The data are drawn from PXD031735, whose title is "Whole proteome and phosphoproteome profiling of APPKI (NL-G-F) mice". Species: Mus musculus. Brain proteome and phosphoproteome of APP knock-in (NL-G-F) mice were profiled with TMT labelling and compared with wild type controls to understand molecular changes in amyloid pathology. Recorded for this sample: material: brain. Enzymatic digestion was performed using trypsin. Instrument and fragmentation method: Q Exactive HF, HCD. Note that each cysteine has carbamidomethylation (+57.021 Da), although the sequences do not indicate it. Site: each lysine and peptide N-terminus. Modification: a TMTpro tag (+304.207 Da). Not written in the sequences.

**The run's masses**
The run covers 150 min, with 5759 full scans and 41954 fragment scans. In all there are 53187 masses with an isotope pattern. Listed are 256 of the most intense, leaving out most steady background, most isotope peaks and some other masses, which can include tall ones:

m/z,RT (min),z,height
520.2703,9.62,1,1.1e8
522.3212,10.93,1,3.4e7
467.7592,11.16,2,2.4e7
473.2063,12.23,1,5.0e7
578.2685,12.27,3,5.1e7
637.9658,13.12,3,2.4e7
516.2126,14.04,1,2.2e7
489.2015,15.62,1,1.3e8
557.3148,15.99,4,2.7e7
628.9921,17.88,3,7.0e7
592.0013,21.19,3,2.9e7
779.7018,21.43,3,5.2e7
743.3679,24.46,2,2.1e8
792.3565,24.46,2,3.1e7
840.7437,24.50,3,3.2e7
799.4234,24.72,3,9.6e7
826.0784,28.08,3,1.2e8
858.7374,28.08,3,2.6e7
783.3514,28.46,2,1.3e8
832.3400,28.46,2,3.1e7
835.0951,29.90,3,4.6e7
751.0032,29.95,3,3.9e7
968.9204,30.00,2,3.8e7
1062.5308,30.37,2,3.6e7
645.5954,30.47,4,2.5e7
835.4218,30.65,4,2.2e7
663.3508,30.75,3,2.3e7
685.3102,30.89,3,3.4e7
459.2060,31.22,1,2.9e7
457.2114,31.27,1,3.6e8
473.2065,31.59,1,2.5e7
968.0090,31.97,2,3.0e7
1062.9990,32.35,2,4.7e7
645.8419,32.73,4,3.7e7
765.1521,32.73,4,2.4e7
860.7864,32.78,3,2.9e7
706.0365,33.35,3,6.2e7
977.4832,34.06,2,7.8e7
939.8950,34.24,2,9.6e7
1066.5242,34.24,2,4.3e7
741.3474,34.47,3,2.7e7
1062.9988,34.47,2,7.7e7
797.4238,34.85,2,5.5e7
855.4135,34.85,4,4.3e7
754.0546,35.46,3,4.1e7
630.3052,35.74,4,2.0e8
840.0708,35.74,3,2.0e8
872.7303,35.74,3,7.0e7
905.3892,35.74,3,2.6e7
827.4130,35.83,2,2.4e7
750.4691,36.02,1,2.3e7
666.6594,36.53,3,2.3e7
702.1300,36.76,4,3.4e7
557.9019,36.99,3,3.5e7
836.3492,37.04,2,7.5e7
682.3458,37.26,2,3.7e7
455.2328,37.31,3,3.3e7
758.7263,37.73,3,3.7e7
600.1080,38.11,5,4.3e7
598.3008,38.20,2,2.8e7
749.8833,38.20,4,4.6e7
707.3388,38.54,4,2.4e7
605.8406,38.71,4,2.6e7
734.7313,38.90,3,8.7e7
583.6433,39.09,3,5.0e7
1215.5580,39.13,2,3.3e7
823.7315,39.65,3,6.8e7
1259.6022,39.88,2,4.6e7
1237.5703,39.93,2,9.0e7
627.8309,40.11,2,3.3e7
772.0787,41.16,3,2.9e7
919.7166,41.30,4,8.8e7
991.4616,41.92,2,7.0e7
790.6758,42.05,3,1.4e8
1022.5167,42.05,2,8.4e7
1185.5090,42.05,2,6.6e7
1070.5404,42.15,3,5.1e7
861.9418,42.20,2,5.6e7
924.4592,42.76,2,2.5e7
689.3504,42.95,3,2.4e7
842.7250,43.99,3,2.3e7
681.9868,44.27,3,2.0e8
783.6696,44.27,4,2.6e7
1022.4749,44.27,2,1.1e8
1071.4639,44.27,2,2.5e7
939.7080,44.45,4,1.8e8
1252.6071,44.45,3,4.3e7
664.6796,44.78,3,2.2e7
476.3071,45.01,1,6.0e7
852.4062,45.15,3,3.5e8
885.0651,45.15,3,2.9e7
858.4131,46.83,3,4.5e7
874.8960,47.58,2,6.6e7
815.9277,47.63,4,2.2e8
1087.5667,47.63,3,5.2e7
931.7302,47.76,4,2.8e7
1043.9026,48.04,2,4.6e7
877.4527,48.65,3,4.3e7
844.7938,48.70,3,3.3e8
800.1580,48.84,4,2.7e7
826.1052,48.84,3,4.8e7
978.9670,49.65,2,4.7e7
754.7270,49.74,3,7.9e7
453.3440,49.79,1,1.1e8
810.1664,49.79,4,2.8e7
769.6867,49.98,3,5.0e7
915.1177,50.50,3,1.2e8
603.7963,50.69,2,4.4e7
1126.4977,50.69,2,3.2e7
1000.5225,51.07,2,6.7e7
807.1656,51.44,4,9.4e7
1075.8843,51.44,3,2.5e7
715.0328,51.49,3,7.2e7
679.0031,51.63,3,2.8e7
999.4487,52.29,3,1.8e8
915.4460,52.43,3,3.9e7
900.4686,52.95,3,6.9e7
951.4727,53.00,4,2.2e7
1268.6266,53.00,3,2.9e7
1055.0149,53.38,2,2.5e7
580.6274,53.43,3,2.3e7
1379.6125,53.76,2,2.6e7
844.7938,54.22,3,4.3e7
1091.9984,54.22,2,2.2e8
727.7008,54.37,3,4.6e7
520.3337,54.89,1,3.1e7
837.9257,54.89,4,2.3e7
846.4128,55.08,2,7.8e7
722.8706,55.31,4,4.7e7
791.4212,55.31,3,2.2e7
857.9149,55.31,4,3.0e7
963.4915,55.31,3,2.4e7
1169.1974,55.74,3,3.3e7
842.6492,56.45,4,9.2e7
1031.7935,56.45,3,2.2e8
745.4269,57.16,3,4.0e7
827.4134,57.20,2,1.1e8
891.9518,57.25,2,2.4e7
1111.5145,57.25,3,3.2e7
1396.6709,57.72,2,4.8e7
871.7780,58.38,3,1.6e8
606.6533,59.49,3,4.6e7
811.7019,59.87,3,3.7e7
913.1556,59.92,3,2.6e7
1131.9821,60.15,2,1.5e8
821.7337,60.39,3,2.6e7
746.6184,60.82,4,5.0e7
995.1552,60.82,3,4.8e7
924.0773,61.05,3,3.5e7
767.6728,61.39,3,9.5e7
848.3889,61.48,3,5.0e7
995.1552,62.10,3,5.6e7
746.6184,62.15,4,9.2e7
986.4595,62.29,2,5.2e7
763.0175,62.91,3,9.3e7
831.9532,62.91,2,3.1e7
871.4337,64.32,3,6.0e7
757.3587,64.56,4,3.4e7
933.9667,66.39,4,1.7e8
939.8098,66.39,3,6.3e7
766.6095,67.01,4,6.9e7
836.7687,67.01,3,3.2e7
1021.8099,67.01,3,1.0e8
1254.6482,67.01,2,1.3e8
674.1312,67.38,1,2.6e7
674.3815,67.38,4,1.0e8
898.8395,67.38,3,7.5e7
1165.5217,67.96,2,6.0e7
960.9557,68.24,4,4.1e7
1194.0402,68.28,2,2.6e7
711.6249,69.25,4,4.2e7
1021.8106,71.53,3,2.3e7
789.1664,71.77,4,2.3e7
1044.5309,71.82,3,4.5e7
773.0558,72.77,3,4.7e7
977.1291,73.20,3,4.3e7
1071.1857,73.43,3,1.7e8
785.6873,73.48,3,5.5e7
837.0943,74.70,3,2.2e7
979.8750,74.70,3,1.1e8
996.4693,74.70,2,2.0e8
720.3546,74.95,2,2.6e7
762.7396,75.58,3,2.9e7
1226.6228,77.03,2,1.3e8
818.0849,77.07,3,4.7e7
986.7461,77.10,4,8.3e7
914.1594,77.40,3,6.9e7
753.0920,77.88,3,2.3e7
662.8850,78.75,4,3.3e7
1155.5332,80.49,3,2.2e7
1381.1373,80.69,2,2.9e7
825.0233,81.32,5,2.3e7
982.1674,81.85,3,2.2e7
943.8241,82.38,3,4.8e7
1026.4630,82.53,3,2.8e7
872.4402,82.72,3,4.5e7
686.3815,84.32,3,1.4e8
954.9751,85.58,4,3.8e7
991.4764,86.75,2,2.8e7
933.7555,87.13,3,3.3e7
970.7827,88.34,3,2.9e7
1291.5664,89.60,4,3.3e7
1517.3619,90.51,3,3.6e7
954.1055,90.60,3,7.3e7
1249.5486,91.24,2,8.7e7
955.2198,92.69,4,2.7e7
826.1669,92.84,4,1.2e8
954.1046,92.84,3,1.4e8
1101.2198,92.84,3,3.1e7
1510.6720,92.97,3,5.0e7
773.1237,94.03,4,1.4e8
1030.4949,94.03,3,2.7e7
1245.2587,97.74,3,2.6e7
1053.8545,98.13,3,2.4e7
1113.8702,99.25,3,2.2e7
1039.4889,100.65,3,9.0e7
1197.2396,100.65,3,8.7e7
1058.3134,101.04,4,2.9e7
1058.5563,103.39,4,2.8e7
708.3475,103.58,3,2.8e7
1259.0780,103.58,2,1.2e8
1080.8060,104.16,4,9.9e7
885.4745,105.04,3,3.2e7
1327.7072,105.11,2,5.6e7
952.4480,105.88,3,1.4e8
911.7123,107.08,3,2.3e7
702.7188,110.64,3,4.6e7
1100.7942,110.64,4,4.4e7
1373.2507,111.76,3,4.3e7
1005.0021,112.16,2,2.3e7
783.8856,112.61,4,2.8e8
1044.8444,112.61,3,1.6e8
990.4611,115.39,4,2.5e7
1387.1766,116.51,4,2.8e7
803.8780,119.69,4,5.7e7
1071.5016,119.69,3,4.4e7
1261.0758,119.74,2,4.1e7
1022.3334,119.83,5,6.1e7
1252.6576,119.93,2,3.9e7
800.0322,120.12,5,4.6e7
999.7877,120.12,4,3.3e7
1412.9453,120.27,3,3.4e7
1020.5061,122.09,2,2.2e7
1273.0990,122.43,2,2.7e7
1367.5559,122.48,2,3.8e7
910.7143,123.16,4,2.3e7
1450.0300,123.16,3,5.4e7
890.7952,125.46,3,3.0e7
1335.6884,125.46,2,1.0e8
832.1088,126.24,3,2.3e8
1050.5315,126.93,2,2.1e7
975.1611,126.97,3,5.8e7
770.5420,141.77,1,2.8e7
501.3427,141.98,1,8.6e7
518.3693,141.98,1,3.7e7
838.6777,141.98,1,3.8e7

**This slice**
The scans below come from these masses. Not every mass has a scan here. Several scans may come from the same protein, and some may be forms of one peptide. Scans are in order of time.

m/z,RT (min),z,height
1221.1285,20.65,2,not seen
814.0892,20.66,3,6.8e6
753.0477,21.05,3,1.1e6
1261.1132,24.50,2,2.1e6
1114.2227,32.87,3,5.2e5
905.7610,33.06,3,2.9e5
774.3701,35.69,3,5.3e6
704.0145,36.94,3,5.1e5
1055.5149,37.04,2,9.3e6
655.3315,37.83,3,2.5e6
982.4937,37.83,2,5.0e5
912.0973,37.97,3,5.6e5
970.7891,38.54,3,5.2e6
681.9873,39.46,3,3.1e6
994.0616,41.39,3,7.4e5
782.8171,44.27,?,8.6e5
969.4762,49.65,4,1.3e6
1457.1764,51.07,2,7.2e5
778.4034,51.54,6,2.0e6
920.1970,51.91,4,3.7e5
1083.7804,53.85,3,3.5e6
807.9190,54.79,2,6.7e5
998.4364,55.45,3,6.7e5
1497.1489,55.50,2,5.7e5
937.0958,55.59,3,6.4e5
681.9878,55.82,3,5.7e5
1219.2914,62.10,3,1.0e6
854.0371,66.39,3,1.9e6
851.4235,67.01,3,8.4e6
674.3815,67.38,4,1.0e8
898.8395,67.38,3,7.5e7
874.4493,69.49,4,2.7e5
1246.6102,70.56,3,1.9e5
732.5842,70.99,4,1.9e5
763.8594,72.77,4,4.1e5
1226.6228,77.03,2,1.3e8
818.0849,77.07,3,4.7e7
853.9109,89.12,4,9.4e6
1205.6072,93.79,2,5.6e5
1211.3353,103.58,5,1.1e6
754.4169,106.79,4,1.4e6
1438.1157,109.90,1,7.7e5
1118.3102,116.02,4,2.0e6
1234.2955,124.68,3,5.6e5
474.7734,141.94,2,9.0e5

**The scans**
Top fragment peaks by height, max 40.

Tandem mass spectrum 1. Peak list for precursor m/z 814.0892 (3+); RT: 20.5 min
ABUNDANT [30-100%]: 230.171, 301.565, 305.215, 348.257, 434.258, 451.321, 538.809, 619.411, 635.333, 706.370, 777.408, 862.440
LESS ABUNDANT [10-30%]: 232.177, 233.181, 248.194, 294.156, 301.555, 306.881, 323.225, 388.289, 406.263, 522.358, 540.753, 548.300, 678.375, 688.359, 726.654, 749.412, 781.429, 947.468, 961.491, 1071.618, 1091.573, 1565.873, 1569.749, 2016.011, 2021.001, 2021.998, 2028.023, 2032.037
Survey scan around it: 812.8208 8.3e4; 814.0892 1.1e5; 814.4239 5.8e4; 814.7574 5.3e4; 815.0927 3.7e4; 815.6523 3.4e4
Identified fragments: y_1 (451.32), y_2 (522.36), y_3 (619.41), b_1 (434.26), b_2 (548.30), b_3 (635.33), b_4 (706.37), b_5 (777.41), b_7 (961.49), y_8-H3PO4 (1071.62), y_13-H3PO4 (1565.87), b_4-H2O (688.36), b_15-H3PO4++ (862.44), a_1 (406.26), a_4 (678.38), a_5 (749.41), p-H3PO4+++ (781.43), intact tag (305.22)
Candidate: ENSAAPSPGRPQSAS(+79.97)PAK
P(correct): 0.95
Not ruled out: ENSAAPSPGRPQS(+79.97)ASPAK (prob. 0.05)
Too few site-determining ions to place the modification firmly.

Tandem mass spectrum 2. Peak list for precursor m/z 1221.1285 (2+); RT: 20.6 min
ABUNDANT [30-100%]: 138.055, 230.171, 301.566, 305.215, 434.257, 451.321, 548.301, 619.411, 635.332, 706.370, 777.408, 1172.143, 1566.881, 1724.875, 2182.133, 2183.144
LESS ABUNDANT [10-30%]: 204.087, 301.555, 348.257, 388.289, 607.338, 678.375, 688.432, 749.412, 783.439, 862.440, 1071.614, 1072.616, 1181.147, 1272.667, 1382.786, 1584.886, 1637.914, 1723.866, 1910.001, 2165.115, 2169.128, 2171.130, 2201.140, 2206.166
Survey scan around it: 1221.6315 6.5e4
Identified fragments: y_1 (451.32), y_3 (619.41), b_1 (434.26), b_2 (548.30), b_3 (635.33), b_4 (706.37), b_5 (777.41), y_4-H3PO4 (688.43), y_8-H3PO4 (1071.61), y_13-H3PO4++ (783.44), b_15-H3PO4 (1723.87), b_15-H3PO4++ (862.44), a_3 (607.34), a_4 (678.38), a_5 (749.41), intact tag (305.22), y_8-H3PO4 M+1 (1072.62), b_15-H3PO4 M+1 (1724.88)
Candidate: ENSAAPSPGRPQSAS(+79.97)PAK as its M+1 isotope
P(correct): 0.95

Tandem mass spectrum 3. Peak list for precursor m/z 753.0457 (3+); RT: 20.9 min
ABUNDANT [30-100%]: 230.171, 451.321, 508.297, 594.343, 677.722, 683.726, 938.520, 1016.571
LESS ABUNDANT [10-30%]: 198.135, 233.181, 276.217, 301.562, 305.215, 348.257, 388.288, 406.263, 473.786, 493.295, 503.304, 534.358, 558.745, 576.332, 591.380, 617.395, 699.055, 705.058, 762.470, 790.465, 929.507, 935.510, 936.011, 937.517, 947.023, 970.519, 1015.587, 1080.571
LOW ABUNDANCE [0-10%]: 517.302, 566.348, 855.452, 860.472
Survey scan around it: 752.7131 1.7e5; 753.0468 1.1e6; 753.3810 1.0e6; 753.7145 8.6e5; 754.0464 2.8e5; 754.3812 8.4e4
Identified fragments: y_1 (451.32), b_1 (406.26), b_2 (493.30), b_3 (594.34), b_5 (790.47), b_6++ (473.79), y_2-CH4SO (534.36), y_8-CH4SO (1080.57), b_3-H2O (576.33), b_7-H3PO4 (1015.59), b_7-H3PO4++ (508.30), a_3 (566.35), a_5 (762.47), intact tag (305.22)
Candidate: TSTPVRS(+79.97)PGGSTM(+15.99)M(+15.99)K
P(correct): 0.50
Not ruled out: TSTPVRSPGGS(+79.97)TM(+15.99)M(+15.99)K (prob. 0.30); TSTPVRSPGGST(+79.97)M(+15.99)M(+15.99)K (prob. 0.20)
Too few site-determining ions to place the modification firmly.

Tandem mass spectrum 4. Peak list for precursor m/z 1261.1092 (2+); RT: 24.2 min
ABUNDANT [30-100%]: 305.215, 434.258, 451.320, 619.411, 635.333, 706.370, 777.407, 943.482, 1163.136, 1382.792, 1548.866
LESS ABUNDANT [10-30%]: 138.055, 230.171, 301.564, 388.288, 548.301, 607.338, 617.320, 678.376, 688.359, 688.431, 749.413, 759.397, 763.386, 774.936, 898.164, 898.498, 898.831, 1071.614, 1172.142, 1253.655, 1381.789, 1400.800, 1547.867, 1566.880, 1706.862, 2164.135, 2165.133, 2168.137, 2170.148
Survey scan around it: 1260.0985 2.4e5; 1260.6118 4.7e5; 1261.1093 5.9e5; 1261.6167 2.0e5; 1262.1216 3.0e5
Identified fragments: y_1 (451.32), y_3 (619.41), b_1 (434.26), b_2 (548.30), b_3 (635.33), b_4 (706.37), b_5 (777.41), y_4-H3PO4 (688.43), y_8-H3PO4 (1071.61), y_11-H3PO4 (1381.79), b_3-H2O (617.32), b_4-H2O (688.36), b_5-H2O (759.40), b_7-H3PO4 (943.48), b_10-H3PO4 (1253.66), a_3 (607.34), a_4 (678.38), a_5 (749.41), intact tag (305.22), y_11-H3PO4 M+1 (1382.79)
Candidate: ENSAAPS(+79.97)PGRPQSAS(+79.97)PAK as its M+1 isotope
P(correct): 0.90
Not ruled out: ENSAAPS(+79.97)PGRPQS(+79.97)ASPAK as its M+1 isotope (prob. 0.05)
Too few site-determining ions to place the modification firmly.

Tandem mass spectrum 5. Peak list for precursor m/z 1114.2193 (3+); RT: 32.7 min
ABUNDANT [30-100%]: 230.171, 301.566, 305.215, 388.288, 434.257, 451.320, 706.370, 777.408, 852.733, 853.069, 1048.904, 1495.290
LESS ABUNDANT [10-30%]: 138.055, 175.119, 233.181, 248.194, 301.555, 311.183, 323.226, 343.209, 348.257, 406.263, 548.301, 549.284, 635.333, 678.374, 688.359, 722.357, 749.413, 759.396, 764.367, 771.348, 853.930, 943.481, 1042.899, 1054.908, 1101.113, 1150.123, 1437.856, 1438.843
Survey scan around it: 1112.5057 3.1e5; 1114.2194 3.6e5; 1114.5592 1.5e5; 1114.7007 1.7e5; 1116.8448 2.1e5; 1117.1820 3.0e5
Identified fragments: y_1 (451.32), y_7 (1438.84), b_1 (434.26), b_2 (548.30), b_3 (635.33), b_4 (706.37), b_5 (777.41), y_15-H3PO4++ (1101.11), b_4-H2O (688.36), b_5-H2O (759.40), b_7-H3PO4 (943.48), a_1 (406.26), a_4 (678.37), a_5 (749.41), internal-PGR (311.18), intact tag (305.22)
Candidate: ENSAAPS(+79.97)PGRPQSAS(+79.97)PAKEEQ(+0.98)K as its M+1 isotope
P(correct): 0.50
Not ruled out: ENSAAPS(+79.97)PGRPQ(+0.98)SAS(+79.97)PAKEEQK as its M+1 isotope (prob. 0.35)

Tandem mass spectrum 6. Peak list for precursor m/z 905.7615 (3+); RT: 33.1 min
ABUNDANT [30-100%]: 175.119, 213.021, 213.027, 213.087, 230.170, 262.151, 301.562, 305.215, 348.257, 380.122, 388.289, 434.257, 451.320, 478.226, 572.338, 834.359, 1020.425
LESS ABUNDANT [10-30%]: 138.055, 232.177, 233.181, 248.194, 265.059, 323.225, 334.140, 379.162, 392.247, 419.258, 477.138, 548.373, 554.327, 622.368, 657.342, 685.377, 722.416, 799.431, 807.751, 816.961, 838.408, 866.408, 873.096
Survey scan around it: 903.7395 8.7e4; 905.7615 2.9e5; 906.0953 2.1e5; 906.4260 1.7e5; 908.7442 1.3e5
Identified fragments: y_1 (175.12), y_2 (262.15), y_4 (478.23), b_1 (434.26), b_5 (866.41), b_7++ (685.38), b_9++ (799.43), y_8-H3PO4 (834.36), y_10-H3PO4 (1020.43), a_5 (838.41), p-H3PO4+++ (873.10), intact tag (305.22)
Candidate: ESESEAKLDGETAS(+79.97)DSESR
P(correct): 0.55
Not ruled out: ESESEAKLDGET(+79.97)ASDSESR (prob. 0.35)
Too few site-determining ions to place the modification firmly.

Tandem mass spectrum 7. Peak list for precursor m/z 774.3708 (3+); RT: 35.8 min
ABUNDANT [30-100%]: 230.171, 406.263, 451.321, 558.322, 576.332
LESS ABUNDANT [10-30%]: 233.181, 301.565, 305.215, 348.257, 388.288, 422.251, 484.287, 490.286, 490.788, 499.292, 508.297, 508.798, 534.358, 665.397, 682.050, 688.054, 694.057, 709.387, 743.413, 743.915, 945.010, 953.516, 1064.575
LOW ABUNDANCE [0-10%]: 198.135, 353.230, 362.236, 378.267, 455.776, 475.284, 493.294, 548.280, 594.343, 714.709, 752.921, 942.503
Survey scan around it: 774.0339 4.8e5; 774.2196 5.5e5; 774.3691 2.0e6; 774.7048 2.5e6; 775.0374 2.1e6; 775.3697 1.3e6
Identified fragments: y_1 (451.32), b_1 (406.26), b_2 (493.29), b_3 (594.34), y_2-CH4SO (534.36), y_3-CH4SO (665.40), b_2-H2O (475.28), b_3-H2O (576.33), b_7-H3PO4++ (508.30), b_7-H2O++ (548.28), a_1 (378.27), internal-PVR (353.23), intact tag (305.22), b_7-H3PO4++ M+1 (508.80)
Candidate: TSTPVRS(+79.97)PGGS(+79.97)TMM(+15.99)K
P(correct): 0.40
Not ruled out: TSTPVRS(+79.97)PGGST(+79.97)MM(+15.99)K (prob. 0.35); TST(+79.97)PVRS(+79.97)PGGSTMM(+15.99)K (prob. 0.05)
Too few site-determining ions to place the modification firmly.

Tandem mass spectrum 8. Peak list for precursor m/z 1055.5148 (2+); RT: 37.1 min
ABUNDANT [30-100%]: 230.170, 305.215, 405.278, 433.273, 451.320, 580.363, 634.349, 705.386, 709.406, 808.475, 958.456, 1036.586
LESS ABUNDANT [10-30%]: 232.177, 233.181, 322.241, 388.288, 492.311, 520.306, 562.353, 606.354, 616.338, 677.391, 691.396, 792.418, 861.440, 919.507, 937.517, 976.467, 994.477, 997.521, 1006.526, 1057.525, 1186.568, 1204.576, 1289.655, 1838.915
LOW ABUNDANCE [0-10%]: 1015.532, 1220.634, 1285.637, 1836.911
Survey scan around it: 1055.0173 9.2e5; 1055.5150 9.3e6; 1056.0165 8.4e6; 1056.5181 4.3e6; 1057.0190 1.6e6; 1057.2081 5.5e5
Identified fragments: y_1 (451.32), y_2 (580.36), y_3 (709.41), y_4 (808.48), y_5 (937.52), y_6 (1036.59), b_1 (433.27), b_2 (520.31), b_3 (634.35), b_4 (705.39), b_5 (792.42), y_2-H2O (562.35), y_3-H2O (691.40), y_5-H2O (919.51), y_8-H3PO4 (1220.63), b_3-H2O (616.34), b_6-H3PO4 (861.44), b_7-H3PO4 (976.47), b_9-H3PO4 (1204.58), a_1 (405.28), a_2 (492.31), a_3 (606.35), a_4 (677.39), p-H3PO4++ (1006.53), intact tag (305.22)
Candidate: QSNASS(+79.97)DVEVEEK
P(correct): 0.99

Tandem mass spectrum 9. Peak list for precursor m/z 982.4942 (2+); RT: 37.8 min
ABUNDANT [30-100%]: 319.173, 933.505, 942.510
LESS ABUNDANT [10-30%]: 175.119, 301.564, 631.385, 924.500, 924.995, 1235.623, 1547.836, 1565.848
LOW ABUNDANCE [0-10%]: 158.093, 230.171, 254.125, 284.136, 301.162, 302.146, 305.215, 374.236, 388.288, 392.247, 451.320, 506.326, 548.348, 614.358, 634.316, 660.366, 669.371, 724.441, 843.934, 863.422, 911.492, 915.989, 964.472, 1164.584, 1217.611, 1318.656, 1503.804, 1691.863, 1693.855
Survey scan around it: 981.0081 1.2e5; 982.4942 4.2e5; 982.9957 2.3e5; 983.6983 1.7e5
Identified fragments: y_1 (175.12), y_3 (319.17), y_6 (634.32), y_9 (863.42), y_10 (964.47), y_12 (1164.58), y_13 (1235.62), b_1 (392.25), b_2 (548.35), y_1-NH3 (158.09), y_3-H2O (301.16), y_3-NH3 (302.15), y_13-H2O (1217.61), y_14-H3PO4 (1318.66), b_3-H3PO4 (631.39), b_11-H3PO4++ (660.37), b_13-H3PO4 (1547.84), p-H3PO4++ (933.51), intact tag (305.22)
Candidate: SRT(+79.97)ASLTSAASIDGSR
P(correct): 0.98

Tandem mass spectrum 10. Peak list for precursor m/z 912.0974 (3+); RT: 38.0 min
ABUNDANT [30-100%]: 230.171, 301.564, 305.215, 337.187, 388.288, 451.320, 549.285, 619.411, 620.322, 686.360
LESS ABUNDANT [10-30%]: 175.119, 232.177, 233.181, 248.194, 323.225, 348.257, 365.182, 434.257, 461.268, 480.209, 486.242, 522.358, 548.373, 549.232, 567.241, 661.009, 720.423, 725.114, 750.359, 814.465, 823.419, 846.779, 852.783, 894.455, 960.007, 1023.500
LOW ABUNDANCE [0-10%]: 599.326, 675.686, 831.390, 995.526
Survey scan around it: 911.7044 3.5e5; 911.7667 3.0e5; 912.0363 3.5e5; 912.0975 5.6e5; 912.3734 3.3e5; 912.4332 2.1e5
Identified fragments: y_1 (451.32), y_2 (522.36), b_1 (434.26), b_2 (549.29), b_3 (620.32), y_4-H3PO4 (720.42), intact tag (305.22)
Candidate: EDAPPEDKES(+79.97)ES(+79.97)EAK as its M+1 isotope
P(correct): 0.85

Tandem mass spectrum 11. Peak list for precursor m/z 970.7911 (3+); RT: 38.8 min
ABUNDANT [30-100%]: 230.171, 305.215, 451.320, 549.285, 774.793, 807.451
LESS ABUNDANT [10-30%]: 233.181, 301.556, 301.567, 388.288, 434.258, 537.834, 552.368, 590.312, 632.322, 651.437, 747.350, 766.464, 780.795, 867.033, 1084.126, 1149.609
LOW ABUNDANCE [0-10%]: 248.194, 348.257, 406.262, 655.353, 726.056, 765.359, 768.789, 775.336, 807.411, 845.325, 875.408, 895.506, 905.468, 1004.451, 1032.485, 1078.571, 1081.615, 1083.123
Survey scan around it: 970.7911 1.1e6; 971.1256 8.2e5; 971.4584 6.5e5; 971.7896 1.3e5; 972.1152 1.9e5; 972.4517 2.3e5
Identified fragments: y_1 (451.32), y_2 (552.37), y_3 (651.44), y_4 (766.46), y_5 (895.51), b_1 (434.26), b_2 (549.29), b_4 (845.33), y_7-H3PO4 (1078.57), y_8-H3PO4 (1149.61), b_3-H3PO4 (632.32), b_4-H3PO4 (747.35), b_5-H3PO4 (875.41), b_6-H3PO4 (1004.45), a_1 (406.26), intact tag (305.22)
Candidate: EDT(+79.97)DQEEKAS(+79.97)NEDVTK
P(correct): 0.99

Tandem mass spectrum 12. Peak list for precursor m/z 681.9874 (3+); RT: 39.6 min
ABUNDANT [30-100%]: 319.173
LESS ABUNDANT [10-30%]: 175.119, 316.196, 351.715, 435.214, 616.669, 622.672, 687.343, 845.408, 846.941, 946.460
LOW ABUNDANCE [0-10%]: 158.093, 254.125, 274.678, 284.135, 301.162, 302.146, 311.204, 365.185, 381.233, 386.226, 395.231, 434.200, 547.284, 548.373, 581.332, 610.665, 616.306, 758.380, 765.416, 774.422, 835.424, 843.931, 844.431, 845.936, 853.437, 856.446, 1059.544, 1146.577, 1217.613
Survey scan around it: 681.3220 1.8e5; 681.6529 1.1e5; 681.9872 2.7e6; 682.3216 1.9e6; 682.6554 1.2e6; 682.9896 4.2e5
Identified fragments: y_1 (175.12), y_3 (319.17), y_4 (434.20), y_5 (547.28), b_2++ (274.68), b_3++ (365.19), y_1-NH3 (158.09), y_3-H2O (301.16), y_3-NH3 (302.15), y_6-H3PO4 (616.31), y_7-H3PO4 (687.34), y_8-H3PO4 (758.38), y_9-H3PO4 (845.41), y_10-H3PO4 (946.46), y_11-H3PO4 (1059.54), y_12-H3PO4 (1146.58), y_13-H3PO4 (1217.61), b_3-H3PO4++ (316.20), b_4-H3PO4++ (351.72), b_5-H3PO4++ (395.23), b_5-H2O++ (435.21), b_9-H3PO4++ (581.33)
Candidate: SRT(+79.97)ASLTSAAS(+79.97)IDGSR
P(correct): 0.65
Not ruled out: S(+79.97)RTASLTSAAS(+79.97)IDGSR (prob. 0.30)
Too few site-determining ions to place the modification firmly.

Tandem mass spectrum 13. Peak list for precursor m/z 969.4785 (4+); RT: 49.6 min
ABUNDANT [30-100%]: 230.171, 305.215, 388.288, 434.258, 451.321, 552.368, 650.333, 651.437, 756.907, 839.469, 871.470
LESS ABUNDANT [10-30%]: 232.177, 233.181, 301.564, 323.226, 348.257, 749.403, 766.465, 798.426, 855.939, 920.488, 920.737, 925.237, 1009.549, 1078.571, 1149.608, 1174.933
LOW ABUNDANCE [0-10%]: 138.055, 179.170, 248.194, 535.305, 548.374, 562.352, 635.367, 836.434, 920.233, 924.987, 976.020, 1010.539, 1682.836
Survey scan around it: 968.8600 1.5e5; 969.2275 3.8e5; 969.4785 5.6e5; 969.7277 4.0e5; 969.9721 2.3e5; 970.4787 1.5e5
Identified fragments: y_1 (451.32), y_2 (552.37), y_3 (651.44), y_4 (766.47), y_6 (1009.55), b_1 (434.26), b_2 (535.31), b_3 (650.33), b_4 (749.40), y_7-H2O (1078.57), y_8-H2O (1149.61), internal-KE (562.35), intact tag (305.22)
Candidate: ETN(+0.98)VS(+79.97)KEDT(+79.97)DQEEKASNEDVTK as its M+1 isotope
P(correct): 0.75
Not ruled out: ETNVS(+79.97)KEDTDQEEKAS(+79.97)NEDVTK as its M+2 isotope (prob. 0.10); ETNVSKEDT(+79.97)DQEEKAS(+79.97)NEDVTK as its M+2 isotope (prob. 0.05)

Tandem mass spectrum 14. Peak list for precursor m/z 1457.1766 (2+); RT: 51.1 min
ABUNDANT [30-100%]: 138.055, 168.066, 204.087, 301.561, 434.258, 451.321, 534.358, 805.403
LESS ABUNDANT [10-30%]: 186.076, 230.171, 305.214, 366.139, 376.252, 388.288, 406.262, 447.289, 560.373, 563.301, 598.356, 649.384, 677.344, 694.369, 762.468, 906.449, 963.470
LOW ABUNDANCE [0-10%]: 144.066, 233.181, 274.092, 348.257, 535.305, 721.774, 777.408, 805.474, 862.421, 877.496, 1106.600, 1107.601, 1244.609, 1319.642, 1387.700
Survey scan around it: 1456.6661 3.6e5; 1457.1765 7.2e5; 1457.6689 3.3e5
Identified fragments: y_1 (451.32), y_2 (598.36), b_1 (434.26), b_2 (563.30), b_3 (677.34), b_4 (805.40), b_5 (906.45), b_6 (963.47), y_2-CH4SO (534.36), y_3-CH4SO (649.38), y_4-CH4SO (762.47), y_5-CH4SO (877.50), y_7-CH4SO (1106.60), b_9-H2O (1244.61), a_1 (406.26), a_2 (535.31), a_4 (777.41), intact tag (305.21), y_7-CH4SO M+1 (1107.60)
Candidate: EENQTGPTTT(+79.97)PSDTQDLDM(+15.99)K as its M+1 isotope
P(correct): 0.25
Not ruled out: EENQTGPTTTPSDT(+79.97)QDLDM(+15.99)K as its M+1 isotope (prob. 0.20); EENQTGPTTTPS(+79.97)DTQDLDM(+15.99)K as its M+1 isotope (prob. 0.15); EENQTGPTT(+79.97)TPSDTQDLDM(+15.99)K as its M+1 isotope (prob. 0.15)
Too few site-determining ions to place the modification firmly.

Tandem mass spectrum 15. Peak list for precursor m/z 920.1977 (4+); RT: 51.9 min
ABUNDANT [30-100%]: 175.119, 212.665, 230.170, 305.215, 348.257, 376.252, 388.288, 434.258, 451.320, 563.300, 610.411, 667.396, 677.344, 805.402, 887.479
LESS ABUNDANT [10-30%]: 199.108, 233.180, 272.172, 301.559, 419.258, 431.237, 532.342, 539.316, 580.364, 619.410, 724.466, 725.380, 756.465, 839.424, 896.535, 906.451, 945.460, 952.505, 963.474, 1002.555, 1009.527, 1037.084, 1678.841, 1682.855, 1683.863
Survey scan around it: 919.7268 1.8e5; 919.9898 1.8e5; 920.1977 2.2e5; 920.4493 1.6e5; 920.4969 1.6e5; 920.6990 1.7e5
Identified fragments: y_1 (175.12), y_2 (272.17), y_7++ (756.47), b_1 (434.26), b_2 (563.30), b_3 (677.34), b_4 (805.40), b_5 (906.45), b_6 (963.47), y_7-CH4SO++ (724.47), b_6-H2O (945.46), intact tag (305.22)
Candidate: EENQTGPTTT(+79.97)PS(+79.97)DTQDLDM(+15.99)KKPR
P(correct): 0.20
Not ruled out: EENQTGPTTT(+79.97)PSDT(+79.97)QDLDM(+15.99)KKPR (prob. 0.15); EENQTGPTT(+79.97)T(+79.97)PSDTQDLDM(+15.99)KKPR (prob. 0.15); EENQTGPT(+79.97)TT(+79.97)PSDTQDLDM(+15.99)KKPR (prob. 0.15)
Too few site-determining ions to place the modification firmly.

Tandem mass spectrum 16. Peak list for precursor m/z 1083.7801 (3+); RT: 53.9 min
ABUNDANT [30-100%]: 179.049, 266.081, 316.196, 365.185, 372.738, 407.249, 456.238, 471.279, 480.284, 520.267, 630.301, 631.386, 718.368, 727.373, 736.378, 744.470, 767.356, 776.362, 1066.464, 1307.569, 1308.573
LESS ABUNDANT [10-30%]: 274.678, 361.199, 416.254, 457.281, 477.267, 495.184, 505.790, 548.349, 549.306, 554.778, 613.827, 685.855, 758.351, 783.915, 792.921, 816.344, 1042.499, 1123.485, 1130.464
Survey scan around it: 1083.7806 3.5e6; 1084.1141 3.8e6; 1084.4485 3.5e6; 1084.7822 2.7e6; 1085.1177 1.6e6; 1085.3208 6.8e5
Identified fragments: y_1 (179.05), y_2 (266.08), y_10 (1130.46), b_2 (548.35), b_2++ (274.68), b_3++ (365.19), y_10-CH4SO (1066.46), y_11-CH4SO (1123.49), b_3-H3PO4 (631.39), b_3-H3PO4++ (316.20), b_4-H3PO4 (744.47), b_4-H3PO4++ (372.74), b_5-H3PO4++ (456.24), b_6-H3PO4++ (520.27)
Candidate: SRT(+79.97)LS(+79.97)QSSESGTLPS(+79.97)GPPGHTM(+15.99)EVSC
P(correct): 0.10
Not ruled out: SRT(+79.97)LS(+79.97)QSS(+79.97)ESGTLPSGPPGHTM(+15.99)EVSC (prob. 0.10); SRT(+79.97)LS(+79.97)QSSES(+79.97)GTLPSGPPGHTM(+15.99)EVSC (prob. 0.10); SRT(+79.97)LSQSS(+79.97)ESGTLPS(+79.97)GPPGHTM(+15.99)EVSC (prob. 0.05)
Too few site-determining ions to place the modification firmly.

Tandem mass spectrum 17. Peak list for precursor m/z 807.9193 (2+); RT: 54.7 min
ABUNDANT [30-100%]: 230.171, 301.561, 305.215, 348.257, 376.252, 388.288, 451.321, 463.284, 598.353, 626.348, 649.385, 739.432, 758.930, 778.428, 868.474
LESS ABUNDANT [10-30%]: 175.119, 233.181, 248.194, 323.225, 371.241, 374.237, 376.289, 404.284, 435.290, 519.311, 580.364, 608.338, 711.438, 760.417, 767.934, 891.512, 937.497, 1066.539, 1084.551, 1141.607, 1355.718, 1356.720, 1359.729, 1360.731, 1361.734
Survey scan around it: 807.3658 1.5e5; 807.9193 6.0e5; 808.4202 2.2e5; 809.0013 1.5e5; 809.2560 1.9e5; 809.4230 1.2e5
Identified fragments: y_1 (451.32), y_2 (580.36), b_1 (376.25), b_2 (463.28), b_3 (626.35), b_4 (739.43), b_5 (868.47), y_3-H3PO4 (649.39), y_4-H3PO4 (778.43), y_5-H3PO4 (891.51), y_7-H3PO4 (1141.61), b_3-H2O (608.34), b_6-H3PO4 (937.50), b_7-H3PO4 (1066.54), a_1 (348.26), a_2 (435.29), a_3 (598.35), a_4 (711.44), p-H3PO4++ (758.93), intact tag (305.22)
Candidate: ASYLES(+79.97)EK
P(correct): 0.99

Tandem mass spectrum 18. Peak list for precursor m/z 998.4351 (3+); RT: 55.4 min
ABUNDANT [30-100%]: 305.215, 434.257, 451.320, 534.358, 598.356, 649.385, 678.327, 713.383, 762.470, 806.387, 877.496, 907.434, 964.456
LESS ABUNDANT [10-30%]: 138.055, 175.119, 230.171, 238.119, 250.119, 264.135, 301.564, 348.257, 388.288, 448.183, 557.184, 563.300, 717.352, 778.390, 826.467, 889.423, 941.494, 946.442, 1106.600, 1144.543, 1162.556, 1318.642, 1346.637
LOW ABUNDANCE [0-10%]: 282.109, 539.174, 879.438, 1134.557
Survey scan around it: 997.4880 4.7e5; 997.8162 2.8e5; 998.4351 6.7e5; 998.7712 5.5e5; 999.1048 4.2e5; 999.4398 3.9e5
Identified fragments: y_1 (451.32), y_2 (598.36), y_3 (713.38), y_4 (826.47), y_5 (941.49), b_1 (434.26), b_2 (563.30), b_3 (678.33), b_4 (806.39), b_5 (907.43), b_6 (964.46), y_2-CH4SO (534.36), y_3-CH4SO (649.39), y_4-CH4SO (762.47), y_5-CH4SO (877.50), y_7-CH4SO (1106.60), b_5-H2O (889.42), b_6-H2O (946.44), b_8-H3PO4 (1144.54), a_4 (778.39), a_5 (879.44), intact tag (305.22)
Candidate: EEN(+0.98)QTGPT(+79.97)T(+79.97)TPSDTQDLDM(+15.99)K
P(correct): 0.90

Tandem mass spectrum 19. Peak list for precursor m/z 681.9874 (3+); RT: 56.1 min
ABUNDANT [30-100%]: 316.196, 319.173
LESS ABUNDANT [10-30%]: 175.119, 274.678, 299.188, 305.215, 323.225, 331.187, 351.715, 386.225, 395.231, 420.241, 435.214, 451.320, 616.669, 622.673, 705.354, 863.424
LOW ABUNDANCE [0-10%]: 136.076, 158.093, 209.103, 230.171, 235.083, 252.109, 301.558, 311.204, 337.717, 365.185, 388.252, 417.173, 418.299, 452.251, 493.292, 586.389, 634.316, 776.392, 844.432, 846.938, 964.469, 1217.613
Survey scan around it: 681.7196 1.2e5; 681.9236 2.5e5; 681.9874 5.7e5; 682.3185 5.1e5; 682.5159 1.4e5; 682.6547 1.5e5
Relative to scan 9, the neutral mass is about 79.97 Da heavier. Shared peaks include that scan's y_1, y_3, y_6, y_9 and y_10.
Identified fragments: y_1 (175.12), y_3 (319.17), y_6 (634.32), y_7 (705.35), y_8 (776.39), y_9 (863.42), y_10 (964.47), b_2++ (274.68), b_3++ (365.19), y_1-NH3 (158.09), y_4-NH3 (417.17), y_13-H3PO4 (1217.61), b_3-H3PO4++ (316.20), b_4-H3PO4++ (351.72), b_5-H3PO4++ (435.21), intact tag (305.22)
Candidate: SRT(+79.97)AS(+79.97)LTSAASIDGSR
P(correct): 0.80
Not ruled out: S(+79.97)RTAS(+79.97)LTSAASIDGSR (prob. 0.15)
Too few site-determining ions to place the modification firmly.

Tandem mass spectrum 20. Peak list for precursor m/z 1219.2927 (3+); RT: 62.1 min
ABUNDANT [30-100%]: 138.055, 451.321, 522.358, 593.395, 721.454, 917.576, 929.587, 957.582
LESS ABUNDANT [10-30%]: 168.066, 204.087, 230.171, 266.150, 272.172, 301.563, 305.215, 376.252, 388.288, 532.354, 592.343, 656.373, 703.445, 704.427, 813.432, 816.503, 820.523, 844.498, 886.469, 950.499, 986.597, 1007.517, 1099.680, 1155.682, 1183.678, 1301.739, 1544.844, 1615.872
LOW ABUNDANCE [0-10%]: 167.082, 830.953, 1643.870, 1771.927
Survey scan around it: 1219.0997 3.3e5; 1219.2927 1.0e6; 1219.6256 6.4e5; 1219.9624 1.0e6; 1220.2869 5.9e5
Identified fragments: y_1 (451.32), y_2 (522.36), y_3 (593.40), y_4 (721.45), y_5 (820.52), y_6 (917.58), b_1 (376.25), b_2 (532.35), b_5 (844.50), b_6 (957.58), b_8 (1183.68), b_8++ (592.34), b_9++ (656.37), b_13 (1643.87), b_14 (1771.93), b_14++ (886.47), b_15++ (950.50), b_16++ (1007.52), y_4-H2O (703.45), y_4-NH3 (704.43), y_7-H3PO4 (986.60), y_8-H3PO4 (1099.68), y_10-H3PO4 (1301.74), b_13-H2O++ (813.43), a_5 (816.50), a_6 (929.59), a_8 (1155.68), a_13 (1615.87), intact tag (305.22)
Candidate: ARPSQLPEQSSSAQQNGSVSDIS(+79.97)PVQAAK
P(correct): 0.99

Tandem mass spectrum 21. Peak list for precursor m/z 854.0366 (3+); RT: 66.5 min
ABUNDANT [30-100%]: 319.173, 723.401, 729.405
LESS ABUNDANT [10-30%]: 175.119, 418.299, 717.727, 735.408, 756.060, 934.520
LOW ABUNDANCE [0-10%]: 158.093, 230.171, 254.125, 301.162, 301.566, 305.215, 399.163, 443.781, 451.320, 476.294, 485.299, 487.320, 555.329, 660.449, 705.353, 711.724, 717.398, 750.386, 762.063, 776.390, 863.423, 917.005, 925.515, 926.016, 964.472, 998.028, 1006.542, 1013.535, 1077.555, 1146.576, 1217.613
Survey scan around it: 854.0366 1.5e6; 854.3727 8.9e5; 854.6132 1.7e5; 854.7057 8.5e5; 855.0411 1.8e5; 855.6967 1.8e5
Compared with scan 9, the neutral mass is about 596.11 Da heavier. Recurring here: scan 9's y_1, y_3, y_9 and y_10.
Identified fragments: y_1 (175.12), y_3 (319.17), y_7 (705.35), y_8 (776.39), y_9 (863.42), y_10 (964.47), y_11 (1077.56), b_1 (418.30), y_1-NH3 (158.09), y_3-H2O (301.16), y_12-H3PO4 (1146.58), y_13-H3PO4 (1217.61), b_2-H3PO4 (487.32), intact tag (305.22)
Candidate: LS(+79.97)RS(+79.97)RT(+79.97)AS(+79.97)LTSAASIDGSR
P(correct): 0.95

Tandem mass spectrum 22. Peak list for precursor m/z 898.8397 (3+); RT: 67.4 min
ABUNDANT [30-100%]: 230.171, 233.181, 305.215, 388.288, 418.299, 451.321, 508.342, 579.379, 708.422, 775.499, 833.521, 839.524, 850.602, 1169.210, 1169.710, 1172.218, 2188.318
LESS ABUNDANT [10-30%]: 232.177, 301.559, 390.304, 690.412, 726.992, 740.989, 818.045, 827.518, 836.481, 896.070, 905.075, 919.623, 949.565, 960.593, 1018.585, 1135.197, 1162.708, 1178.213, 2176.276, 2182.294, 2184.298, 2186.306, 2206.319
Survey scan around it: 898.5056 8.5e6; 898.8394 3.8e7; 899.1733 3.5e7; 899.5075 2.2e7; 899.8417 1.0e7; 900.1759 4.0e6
Identified fragments: y_1 (451.32), y_2 (508.34), y_3 (579.38), y_4 (708.42), y_5 (836.48), y_6 (949.57), b_1 (418.30), b_2 (850.60), y_4-H2O (690.41), y_7-H3PO4 (1018.59), b_3-H3PO4 (919.62), b_5-H3PO4++ (740.99), a_1 (390.30), intact tag (305.22)
Candidate: LKS(+79.97)KES(+79.97)LQEAGK
P(correct): 0.99

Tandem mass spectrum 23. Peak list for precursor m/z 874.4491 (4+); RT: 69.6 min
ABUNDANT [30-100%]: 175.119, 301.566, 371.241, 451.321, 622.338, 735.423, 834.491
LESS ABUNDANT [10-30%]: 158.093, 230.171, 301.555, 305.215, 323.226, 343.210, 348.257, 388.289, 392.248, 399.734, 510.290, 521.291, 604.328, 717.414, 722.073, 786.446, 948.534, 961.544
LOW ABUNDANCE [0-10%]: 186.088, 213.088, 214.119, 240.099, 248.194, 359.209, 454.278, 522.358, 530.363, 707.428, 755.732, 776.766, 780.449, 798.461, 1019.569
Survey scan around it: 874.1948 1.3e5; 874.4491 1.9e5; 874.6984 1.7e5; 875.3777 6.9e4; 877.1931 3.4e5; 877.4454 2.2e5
Identified fragments: y_1 (175.12), y_3 (371.24), b_1 (392.25), b_2 (521.29), b_3 (622.34), b_4 (735.42), b_5 (834.49), b_6 (948.53), b_7 (1019.57), y_1-NH3 (158.09), y_4-H2O (454.28), y_7-H3PO4 (798.46), y_7-H3PO4++ (399.73), y_11-H3PO4++ (786.45), b_3-H2O (604.33), b_4-H2O (717.41), a_4 (707.43), internal-NA (186.09), internal-VN (214.12), internal-PK (530.36), intact tag (305.22)
Candidate: SETLVNAQQT(+79.97)PLGTPKEN(+0.98)RT(+79.97)STPVR as its M+1 isotope
P(correct): 0.40
Not ruled out: SETLVNAQQT(+79.97)PLGTPKENRTST(+79.97)PVR as its M+2 isotope (prob. 0.20); SETLVNAQQTPLGT(+79.97)PKENRTST(+79.97)PVR as its M+2 isotope (prob. 0.20)

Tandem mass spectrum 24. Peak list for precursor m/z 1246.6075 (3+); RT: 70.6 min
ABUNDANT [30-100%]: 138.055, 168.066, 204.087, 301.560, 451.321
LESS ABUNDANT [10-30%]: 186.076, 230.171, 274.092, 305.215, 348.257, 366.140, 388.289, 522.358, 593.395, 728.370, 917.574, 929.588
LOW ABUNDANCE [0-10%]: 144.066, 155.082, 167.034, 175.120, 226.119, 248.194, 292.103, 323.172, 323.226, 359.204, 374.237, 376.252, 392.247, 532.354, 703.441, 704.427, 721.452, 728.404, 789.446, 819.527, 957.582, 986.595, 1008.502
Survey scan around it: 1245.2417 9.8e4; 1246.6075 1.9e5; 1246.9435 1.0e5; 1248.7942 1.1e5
Identified fragments: y_1 (451.32), y_2 (522.36), y_3 (593.40), y_4 (721.45), y_6 (917.57), b_1 (376.25), b_2 (532.35), b_6 (957.58), y_4-H2O (703.44), y_4-NH3 (704.43), y_7-H3PO4 (986.60), a_1 (348.26), a_6 (929.59), intact tag (305.22)
Candidate: ARPSQLPEQSSSAQQNGSVS(+79.97)DIS(+79.97)PVQAAK as its M+2 isotope
P(correct): 0.20
Not ruled out: ARPSQLPEQSSSAQQNGS(+79.97)VSDIS(+79.97)PVQAAK as its M+2 isotope (prob. 0.15); ARPSQLPEQSSS(+79.97)AQQNGSVSDIS(+79.97)PVQAAK as its M+2 isotope (prob. 0.15); ARPSQLPEQSS(+79.97)SAQQNGSVSDIS(+79.97)PVQAAK as its M+2 isotope (prob. 0.15)
Too few site-determining ions to place the modification firmly.

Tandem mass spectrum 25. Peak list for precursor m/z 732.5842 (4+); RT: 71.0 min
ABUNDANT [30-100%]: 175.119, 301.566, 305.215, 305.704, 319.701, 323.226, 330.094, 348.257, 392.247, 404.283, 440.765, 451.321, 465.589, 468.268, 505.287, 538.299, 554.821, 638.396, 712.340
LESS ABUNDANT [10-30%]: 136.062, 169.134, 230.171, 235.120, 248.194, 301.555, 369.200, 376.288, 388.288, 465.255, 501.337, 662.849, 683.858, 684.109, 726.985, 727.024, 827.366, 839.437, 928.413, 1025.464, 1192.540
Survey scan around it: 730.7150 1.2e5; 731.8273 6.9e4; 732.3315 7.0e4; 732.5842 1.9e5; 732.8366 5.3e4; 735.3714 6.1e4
Identified fragments: y_1 (175.12), y_3 (369.20), y_4 (468.27), y_6 (712.34), y_7 (827.37), y_8 (928.41), y_9 (1025.46), b_1 (404.28), b_2 (501.34), b_3 (638.40), b_3++ (319.70), b_5++ (440.77), b_6++ (505.29), b_7++ (554.82), b_9-H3PO4++ (662.85), a_1 (376.29), internal-PH (235.12), intact tag (305.22)
Candidate: VPHLEEVM(+15.99)S(+79.97)PVTT(+79.97)PTDEDVGHR as its M+2 isotope
P(correct): 0.70
Not ruled out: VPHLEEVM(+15.99)S(+79.97)PVT(+79.97)TPTDEDVGHR as its M+2 isotope (prob. 0.25)
Too few site-determining ions to place the modification firmly.

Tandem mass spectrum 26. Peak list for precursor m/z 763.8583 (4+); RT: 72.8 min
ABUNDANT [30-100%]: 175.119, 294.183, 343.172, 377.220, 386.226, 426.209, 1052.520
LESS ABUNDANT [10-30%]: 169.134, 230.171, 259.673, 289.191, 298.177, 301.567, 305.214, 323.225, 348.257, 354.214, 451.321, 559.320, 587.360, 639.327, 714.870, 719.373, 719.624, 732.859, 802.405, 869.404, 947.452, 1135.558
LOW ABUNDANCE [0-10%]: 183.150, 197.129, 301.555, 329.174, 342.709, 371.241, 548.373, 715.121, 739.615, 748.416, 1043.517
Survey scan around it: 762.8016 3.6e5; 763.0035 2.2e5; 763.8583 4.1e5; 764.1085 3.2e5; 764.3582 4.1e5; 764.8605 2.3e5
Identified fragments: y_1 (175.12), y_3 (371.24), y_5 (559.32), y_8 (802.41), y_13++ (732.86), y_16++ (869.40), y_18++ (947.45), y_20++ (1052.52), b_2++ (259.67), b_3++ (343.17), y_3-NH3 (354.21), y_20-H2O++ (1043.52), y_22-H3PO4++ (1135.56), b_3-H3PO4 (587.36), b_3-H3PO4++ (294.18), b_4-H3PO4++ (342.71), b_5-H3PO4++ (426.21), internal-PV-CO (169.13), internal-PV (197.13), internal-TPV (298.18), intact tag (305.21)
Candidate: GRS(+79.97)PS(+79.97)PLGVGSETFREEGGESTPVR
P(correct): 0.90

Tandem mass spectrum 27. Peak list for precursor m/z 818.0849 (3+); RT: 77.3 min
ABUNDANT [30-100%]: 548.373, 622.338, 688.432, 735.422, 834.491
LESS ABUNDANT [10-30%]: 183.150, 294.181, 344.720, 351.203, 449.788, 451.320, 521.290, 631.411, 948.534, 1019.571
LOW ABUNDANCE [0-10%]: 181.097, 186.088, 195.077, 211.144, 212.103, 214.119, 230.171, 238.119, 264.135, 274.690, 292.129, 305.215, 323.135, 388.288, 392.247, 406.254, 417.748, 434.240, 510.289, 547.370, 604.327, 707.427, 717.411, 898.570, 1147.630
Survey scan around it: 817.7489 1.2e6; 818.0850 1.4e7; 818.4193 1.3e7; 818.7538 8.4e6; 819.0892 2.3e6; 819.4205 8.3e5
Identified fragments: y_1 (451.32), y_2 (548.37), y_2++ (274.69), b_1 (392.25), b_2 (521.29), b_3 (622.34), b_4 (735.42), b_5 (834.49), b_6 (948.53), b_7 (1019.57), b_8 (1147.63), y_3-H3PO4 (631.41), y_4-H3PO4 (688.43), y_4-H3PO4++ (344.72), y_6-H3PO4 (898.57), y_6-H3PO4++ (449.79), b_3-H2O (604.33), b_4-H2O (717.41), a_4 (707.43), internal-PL-CO (183.15), internal-NA (186.09), internal-PL (211.14), internal-VN (214.12), intact tag (305.22)
Candidate: SETLVNAQQT(+79.97)PLGT(+79.97)PK
P(correct): 0.99

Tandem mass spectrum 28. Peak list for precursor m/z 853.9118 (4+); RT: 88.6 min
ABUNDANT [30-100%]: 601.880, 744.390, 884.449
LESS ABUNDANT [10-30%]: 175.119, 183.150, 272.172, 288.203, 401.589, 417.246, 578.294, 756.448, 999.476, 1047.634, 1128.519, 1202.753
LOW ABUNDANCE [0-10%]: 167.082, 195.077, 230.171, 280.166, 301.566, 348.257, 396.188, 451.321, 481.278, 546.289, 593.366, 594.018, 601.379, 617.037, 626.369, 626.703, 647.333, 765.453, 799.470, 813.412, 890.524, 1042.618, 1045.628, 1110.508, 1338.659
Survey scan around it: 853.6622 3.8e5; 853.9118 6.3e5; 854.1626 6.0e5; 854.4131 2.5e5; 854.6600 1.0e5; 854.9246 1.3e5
Identified fragments: y_1 (451.32), y_4 (813.41), y_5 (884.45), b_14++ (1110.51)
Candidate: SIT(+79.97)NTT(+79.97)VCTKCGGAGHIASDCK as its M+2 isotope
P(correct): 0.05
Not ruled out: SIT(+79.97)NT(+79.97)TVCTKCGGAGHIASDCK as its M+2 isotope (prob. 0.05); S(+79.97)ITNT(+79.97)TVCTKCGGAGHIASDCK as its M+2 isotope (prob. 0.05); S(+79.97)IT(+79.97)NTTVCTKCGGAGHIASDCK as its M+2 isotope (prob. 0.05)
Too few site-determining ions to place the modification firmly.

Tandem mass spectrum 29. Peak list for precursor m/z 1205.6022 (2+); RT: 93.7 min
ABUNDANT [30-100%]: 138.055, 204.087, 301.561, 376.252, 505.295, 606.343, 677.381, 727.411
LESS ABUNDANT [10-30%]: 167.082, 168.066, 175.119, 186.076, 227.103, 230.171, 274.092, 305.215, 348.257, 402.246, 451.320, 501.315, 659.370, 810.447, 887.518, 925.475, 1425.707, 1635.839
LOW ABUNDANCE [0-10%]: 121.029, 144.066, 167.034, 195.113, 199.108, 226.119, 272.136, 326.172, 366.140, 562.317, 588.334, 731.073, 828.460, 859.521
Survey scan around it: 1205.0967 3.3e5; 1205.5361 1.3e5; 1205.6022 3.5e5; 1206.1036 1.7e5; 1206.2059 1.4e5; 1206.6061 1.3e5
Identified fragments: y_1 (175.12), y_3 (402.25), y_4 (501.32), y_6 (727.41), b_1 (376.25), b_2 (505.30), b_3 (606.34), b_4 (677.38), b_6 (887.52), y_2-NH3 (272.14), y_7-H3PO4 (810.45), y_8-H3PO4 (925.48), b_3-H2O (588.33), b_4-H2O (659.37), a_1 (348.26), a_6 (859.52), internal-PT (199.11), internal-PE (227.10), internal-PEV (326.17), intact tag (305.22)
Candidate: AETAPLPTSVDDT(+79.97)PEVLNR as its M+1 isotope
P(correct): 0.95

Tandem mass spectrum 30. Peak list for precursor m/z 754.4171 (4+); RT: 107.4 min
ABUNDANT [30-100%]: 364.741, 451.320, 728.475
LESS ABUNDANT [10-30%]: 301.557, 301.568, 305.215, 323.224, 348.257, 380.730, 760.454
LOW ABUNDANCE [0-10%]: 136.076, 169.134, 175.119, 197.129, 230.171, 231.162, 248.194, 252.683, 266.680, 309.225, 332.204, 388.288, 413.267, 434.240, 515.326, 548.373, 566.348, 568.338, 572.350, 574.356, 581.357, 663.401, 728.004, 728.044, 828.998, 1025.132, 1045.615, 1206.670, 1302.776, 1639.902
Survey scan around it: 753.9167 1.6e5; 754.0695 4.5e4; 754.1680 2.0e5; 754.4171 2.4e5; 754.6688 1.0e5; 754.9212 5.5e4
Identified fragments: y_1 (451.32), y_2 (566.35), y_3 (663.40), y_3++ (332.20), y_4 (760.45), y_4++ (380.73), b_1++ (231.16), b_2++ (266.68), b_3++ (323.22), b_2-NH3 (515.33), b_4-H3PO4 (728.48), b_4-H3PO4++ (364.74), b_5-H3PO4++ (413.27), internal-PV-CO (169.13), internal-PV (197.13), imm Y (136.08), intact tag (305.22)
Candidate: RAIT(+79.97)PPVAS(+79.97)PVGRPLYLPPDK as its M+2 isotope
P(correct): 0.80
Not ruled out: RAIT(+79.97)PPVASPVGRPLY(+79.97)LPPDK as its M+2 isotope (prob. 0.05)
Too few site-determining ions to place the modification firmly.

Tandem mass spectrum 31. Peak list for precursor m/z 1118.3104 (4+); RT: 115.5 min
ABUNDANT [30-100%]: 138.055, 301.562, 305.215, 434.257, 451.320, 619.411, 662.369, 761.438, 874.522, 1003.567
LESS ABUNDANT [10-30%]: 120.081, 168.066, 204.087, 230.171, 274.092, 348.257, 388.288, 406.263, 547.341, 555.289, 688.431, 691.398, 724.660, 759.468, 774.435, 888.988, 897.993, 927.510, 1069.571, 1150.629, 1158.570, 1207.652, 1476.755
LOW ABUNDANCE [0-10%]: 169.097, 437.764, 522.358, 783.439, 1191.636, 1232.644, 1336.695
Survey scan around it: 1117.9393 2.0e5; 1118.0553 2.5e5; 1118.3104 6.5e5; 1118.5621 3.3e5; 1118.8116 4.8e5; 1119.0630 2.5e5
Identified fragments: y_1 (451.32), y_2 (522.36), y_3 (619.41), y_13+++ (555.29), b_1 (434.26), b_2 (547.34), b_3 (662.37), b_4 (761.44), b_5 (874.52), b_6 (1003.57), b_7 (1150.63), b_8 (1207.65), b_9 (1336.70), y_4-H3PO4 (688.43), y_5-H3PO4 (759.47), y_11-H3PO4++ (691.40), y_13-H3PO4++ (783.44), y_16-H3PO4++ (897.99), b_11-H3PO4 (1476.76), a_1 (406.26), internal-AP (169.10), imm F (120.08), intact tag (305.22)
Candidate: EIDVLEFGES(+79.97)APAASKENSAAPSPGRPQSAS(+79.97)PAK as its M+2 isotope
P(correct): 0.50
Not ruled out: EIDVLEFGESAPAAS(+79.97)KENSAAPSPGRPQSAS(+79.97)PAK as its M+2 isotope (prob. 0.25); EIDVLEFGESAPAASKENS(+79.97)AAPSPGRPQSAS(+79.97)PAK as its M+2 isotope (prob. 0.15); EIDVLEFGESAPAASKENSAAPS(+79.97)PGRPQSAS(+79.97)PAK as its M+2 isotope (prob. 0.10)
Too few site-determining ions to place the modification firmly.

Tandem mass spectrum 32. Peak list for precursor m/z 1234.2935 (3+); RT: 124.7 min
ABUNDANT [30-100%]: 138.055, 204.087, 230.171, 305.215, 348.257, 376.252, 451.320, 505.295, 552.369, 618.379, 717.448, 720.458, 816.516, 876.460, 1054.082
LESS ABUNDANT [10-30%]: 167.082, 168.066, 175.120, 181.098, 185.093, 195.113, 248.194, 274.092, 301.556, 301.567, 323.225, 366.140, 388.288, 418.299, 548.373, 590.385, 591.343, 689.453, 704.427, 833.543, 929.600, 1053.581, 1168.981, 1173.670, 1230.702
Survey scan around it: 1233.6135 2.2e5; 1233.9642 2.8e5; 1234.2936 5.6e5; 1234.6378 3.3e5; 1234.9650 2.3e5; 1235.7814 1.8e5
Identified fragments: y_1 (451.32), y_2 (552.37), y_4 (720.46), y_5 (833.54), b_1 (376.25), b_2 (505.30), b_3 (618.38), b_4 (717.45), b_5 (816.52), b_6 (929.60), b_8 (1173.67), y_10-H3PO4 (1230.70), y_18-H3PO4++ (1053.58), a_1 (348.26), a_3 (590.39), a_4 (689.45), intact tag (305.22), y_18-H3PO4++ M+1 (1054.08)
Candidate: AELVVIEDAAT(+79.97)PREPAPLN(+0.98)GS(+79.97)AAELPATK as its M+1 isotope
P(correct): 0.90

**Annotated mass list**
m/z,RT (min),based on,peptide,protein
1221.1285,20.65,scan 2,ENSAAPSPGRPQSAS(+79.97)PAK as its M+1 isotope,Palm
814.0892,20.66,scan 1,ENSAAPSPGRPQSAS(+79.97)PAK (site uncertain),Palm
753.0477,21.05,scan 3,TSTPVRS(+79.97)PGGSTM(+15.99)M(+15.99)K (site uncertain),Palm
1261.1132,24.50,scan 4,ENSAAPS(+79.97)PGRPQSAS(+79.97)PAK as its M+1 isotope (site uncertain),Palm
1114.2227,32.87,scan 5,ENSAAPS(+79.97)PGRPQSAS(+79.97)PAKEEQ(+0.98)K as its M+1 isotope (uncertain),Palm
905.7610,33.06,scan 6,ESESEAKLDGETAS(+79.97)DSESR (site uncertain),Cds2
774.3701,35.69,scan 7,TSTPVRS(+79.97)PGGS(+79.97)TMM(+15.99)K (site uncertain),Palm
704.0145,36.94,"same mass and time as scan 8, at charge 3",QSNASS(+79.97)DVEVEEK,Psip1
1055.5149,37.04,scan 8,QSNASS(+79.97)DVEVEEK,Psip1
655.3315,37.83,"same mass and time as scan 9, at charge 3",SRT(+79.97)ASLTSAASIDGSR,Ndrg2
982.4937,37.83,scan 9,SRT(+79.97)ASLTSAASIDGSR,Ndrg2
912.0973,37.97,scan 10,EDAPPEDKES(+79.97)ES(+79.97)EAK as its M+1 isotope,Cds2
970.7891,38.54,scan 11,EDT(+79.97)DQEEKAS(+79.97)NEDVTK,Psip1
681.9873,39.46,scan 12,SRT(+79.97)ASLTSAAS(+79.97)IDGSR (site uncertain),Ndrg2
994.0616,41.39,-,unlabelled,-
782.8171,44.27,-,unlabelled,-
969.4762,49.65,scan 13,ETN(+0.98)VS(+79.97)KEDT(+79.97)DQEEKASNEDVTK as its M+1 isotope (modification uncertain),Psip1
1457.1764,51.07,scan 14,EENQTGPTTT(+79.97)PSDTQDLDM(+15.99)K as its M+1 isotope (only a guess),"Palm, if the peptide is right"
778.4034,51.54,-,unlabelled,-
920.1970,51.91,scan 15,EENQTGPTTT(+79.97)PS(+79.97)DTQDLDM(+15.99)KKPR (only a guess),"Palm, if the peptide is right"
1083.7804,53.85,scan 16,SRT(+79.97)LS(+79.97)QSSESGTLPS(+79.97)GPPGHTM(+15.99)EVSC (only a guess),"Ndrg2, if the peptide is right"
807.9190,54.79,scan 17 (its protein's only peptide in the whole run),ASYLES(+79.97)EK,Islr2 (rests on one peptide)
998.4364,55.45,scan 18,EEN(+0.98)QTGPT(+79.97)T(+79.97)TPSDTQDLDM(+15.99)K,Palm
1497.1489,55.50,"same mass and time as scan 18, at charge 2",EEN(+0.98)QTGPT(+79.97)T(+79.97)TPSDTQDLDM(+15.99)K,Palm
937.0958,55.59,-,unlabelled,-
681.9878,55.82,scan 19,SRT(+79.97)AS(+79.97)LTSAASIDGSR (site uncertain),Ndrg2
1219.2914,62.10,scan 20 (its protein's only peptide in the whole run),ARPSQLPEQSSSAQQNGSVSDIS(+79.97)PVQAAK,Kif2a (rests on one peptide)
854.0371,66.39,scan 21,LS(+79.97)RS(+79.97)RT(+79.97)AS(+79.97)LTSAASIDGSR,Ndrg2
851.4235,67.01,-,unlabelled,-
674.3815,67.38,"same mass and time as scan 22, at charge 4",LKS(+79.97)KES(+79.97)LQEAGK,Slc16a1
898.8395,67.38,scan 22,LKS(+79.97)KES(+79.97)LQEAGK,Slc16a1
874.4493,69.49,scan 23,SETLVNAQQT(+79.97)PLGTPKEN(+0.98)RT(+79.97)STPVR as its M+1 isotope (only a guess),"Palm, if the peptide is right"
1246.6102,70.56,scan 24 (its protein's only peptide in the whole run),ARPSQLPEQSSSAQQNGSVS(+79.97)DIS(+79.97)PVQAAK as its M+2 isotope (only a guess),"Kif2a, if the peptide is right (rests on one peptide)"
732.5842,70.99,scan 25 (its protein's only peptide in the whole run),VPHLEEVM(+15.99)S(+79.97)PVTT(+79.97)PTDEDVGHR as its M+2 isotope (site uncertain),Gramd1b (rests on one peptide)
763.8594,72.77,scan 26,GRS(+79.97)PS(+79.97)PLGVGSETFREEGGESTPVR,Mtcl1
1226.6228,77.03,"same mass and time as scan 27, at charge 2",SETLVNAQQT(+79.97)PLGT(+79.97)PK,Palm
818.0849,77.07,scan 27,SETLVNAQQT(+79.97)PLGT(+79.97)PK,Palm
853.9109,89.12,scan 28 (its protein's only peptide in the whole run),SIT(+79.97)NTT(+79.97)VCTKCGGAGHIASDCK as its M+2 isotope (only a guess),"Sf1, if the peptide is right (rests on one peptide)"
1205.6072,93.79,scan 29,AETAPLPTSVDDT(+79.97)PEVLNR as its M+1 isotope,Cds2
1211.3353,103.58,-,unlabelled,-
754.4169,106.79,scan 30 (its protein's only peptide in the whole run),RAIT(+79.97)PPVAS(+79.97)PVGRPLYLPPDK as its M+2 isotope (site uncertain),Trappc14 (rests on one peptide)
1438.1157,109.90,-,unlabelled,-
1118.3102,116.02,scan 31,EIDVLEFGES(+79.97)APAASKENSAAPSPGRPQSAS(+79.97)PAK as its M+2 isotope (site uncertain),Palm
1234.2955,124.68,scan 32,AELVVIEDAAT(+79.97)PREPAPLN(+0.98)GS(+79.97)AAELPATK as its M+1 isotope,Palm
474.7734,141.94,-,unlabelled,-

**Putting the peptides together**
- Scans 1, 2, 3, 4, 5, 7, 18, 27, 31 and 32: 7 peptides of Paralemmin-1 (Palm, Q9Z0P4). These scans cover residues 94-147, 151-165 and 325-373 of its 383 residues. Scans 14, 15 and 23 may belong here too.
- Scans 6, 10 and 29: 3 peptides of Phosphatidate cytidylyltransferase 2 (Cds2, Q99L43). These scans cover residues 11-56 of its 444 residues.
- Scans 8, 11 and 13: 3 peptides of PC4 and SFRS1-interacting protein (Psip1, Q99JF8). These scans cover residues 101-135 of its 528 residues.
- Scans 9, 12, 19 and 21: 2 peptides of Protein NDRG2 (Ndrg2, Q9QYG0). These scans cover residues 325-343 of its 371 residues. Scan 16 may belong here too.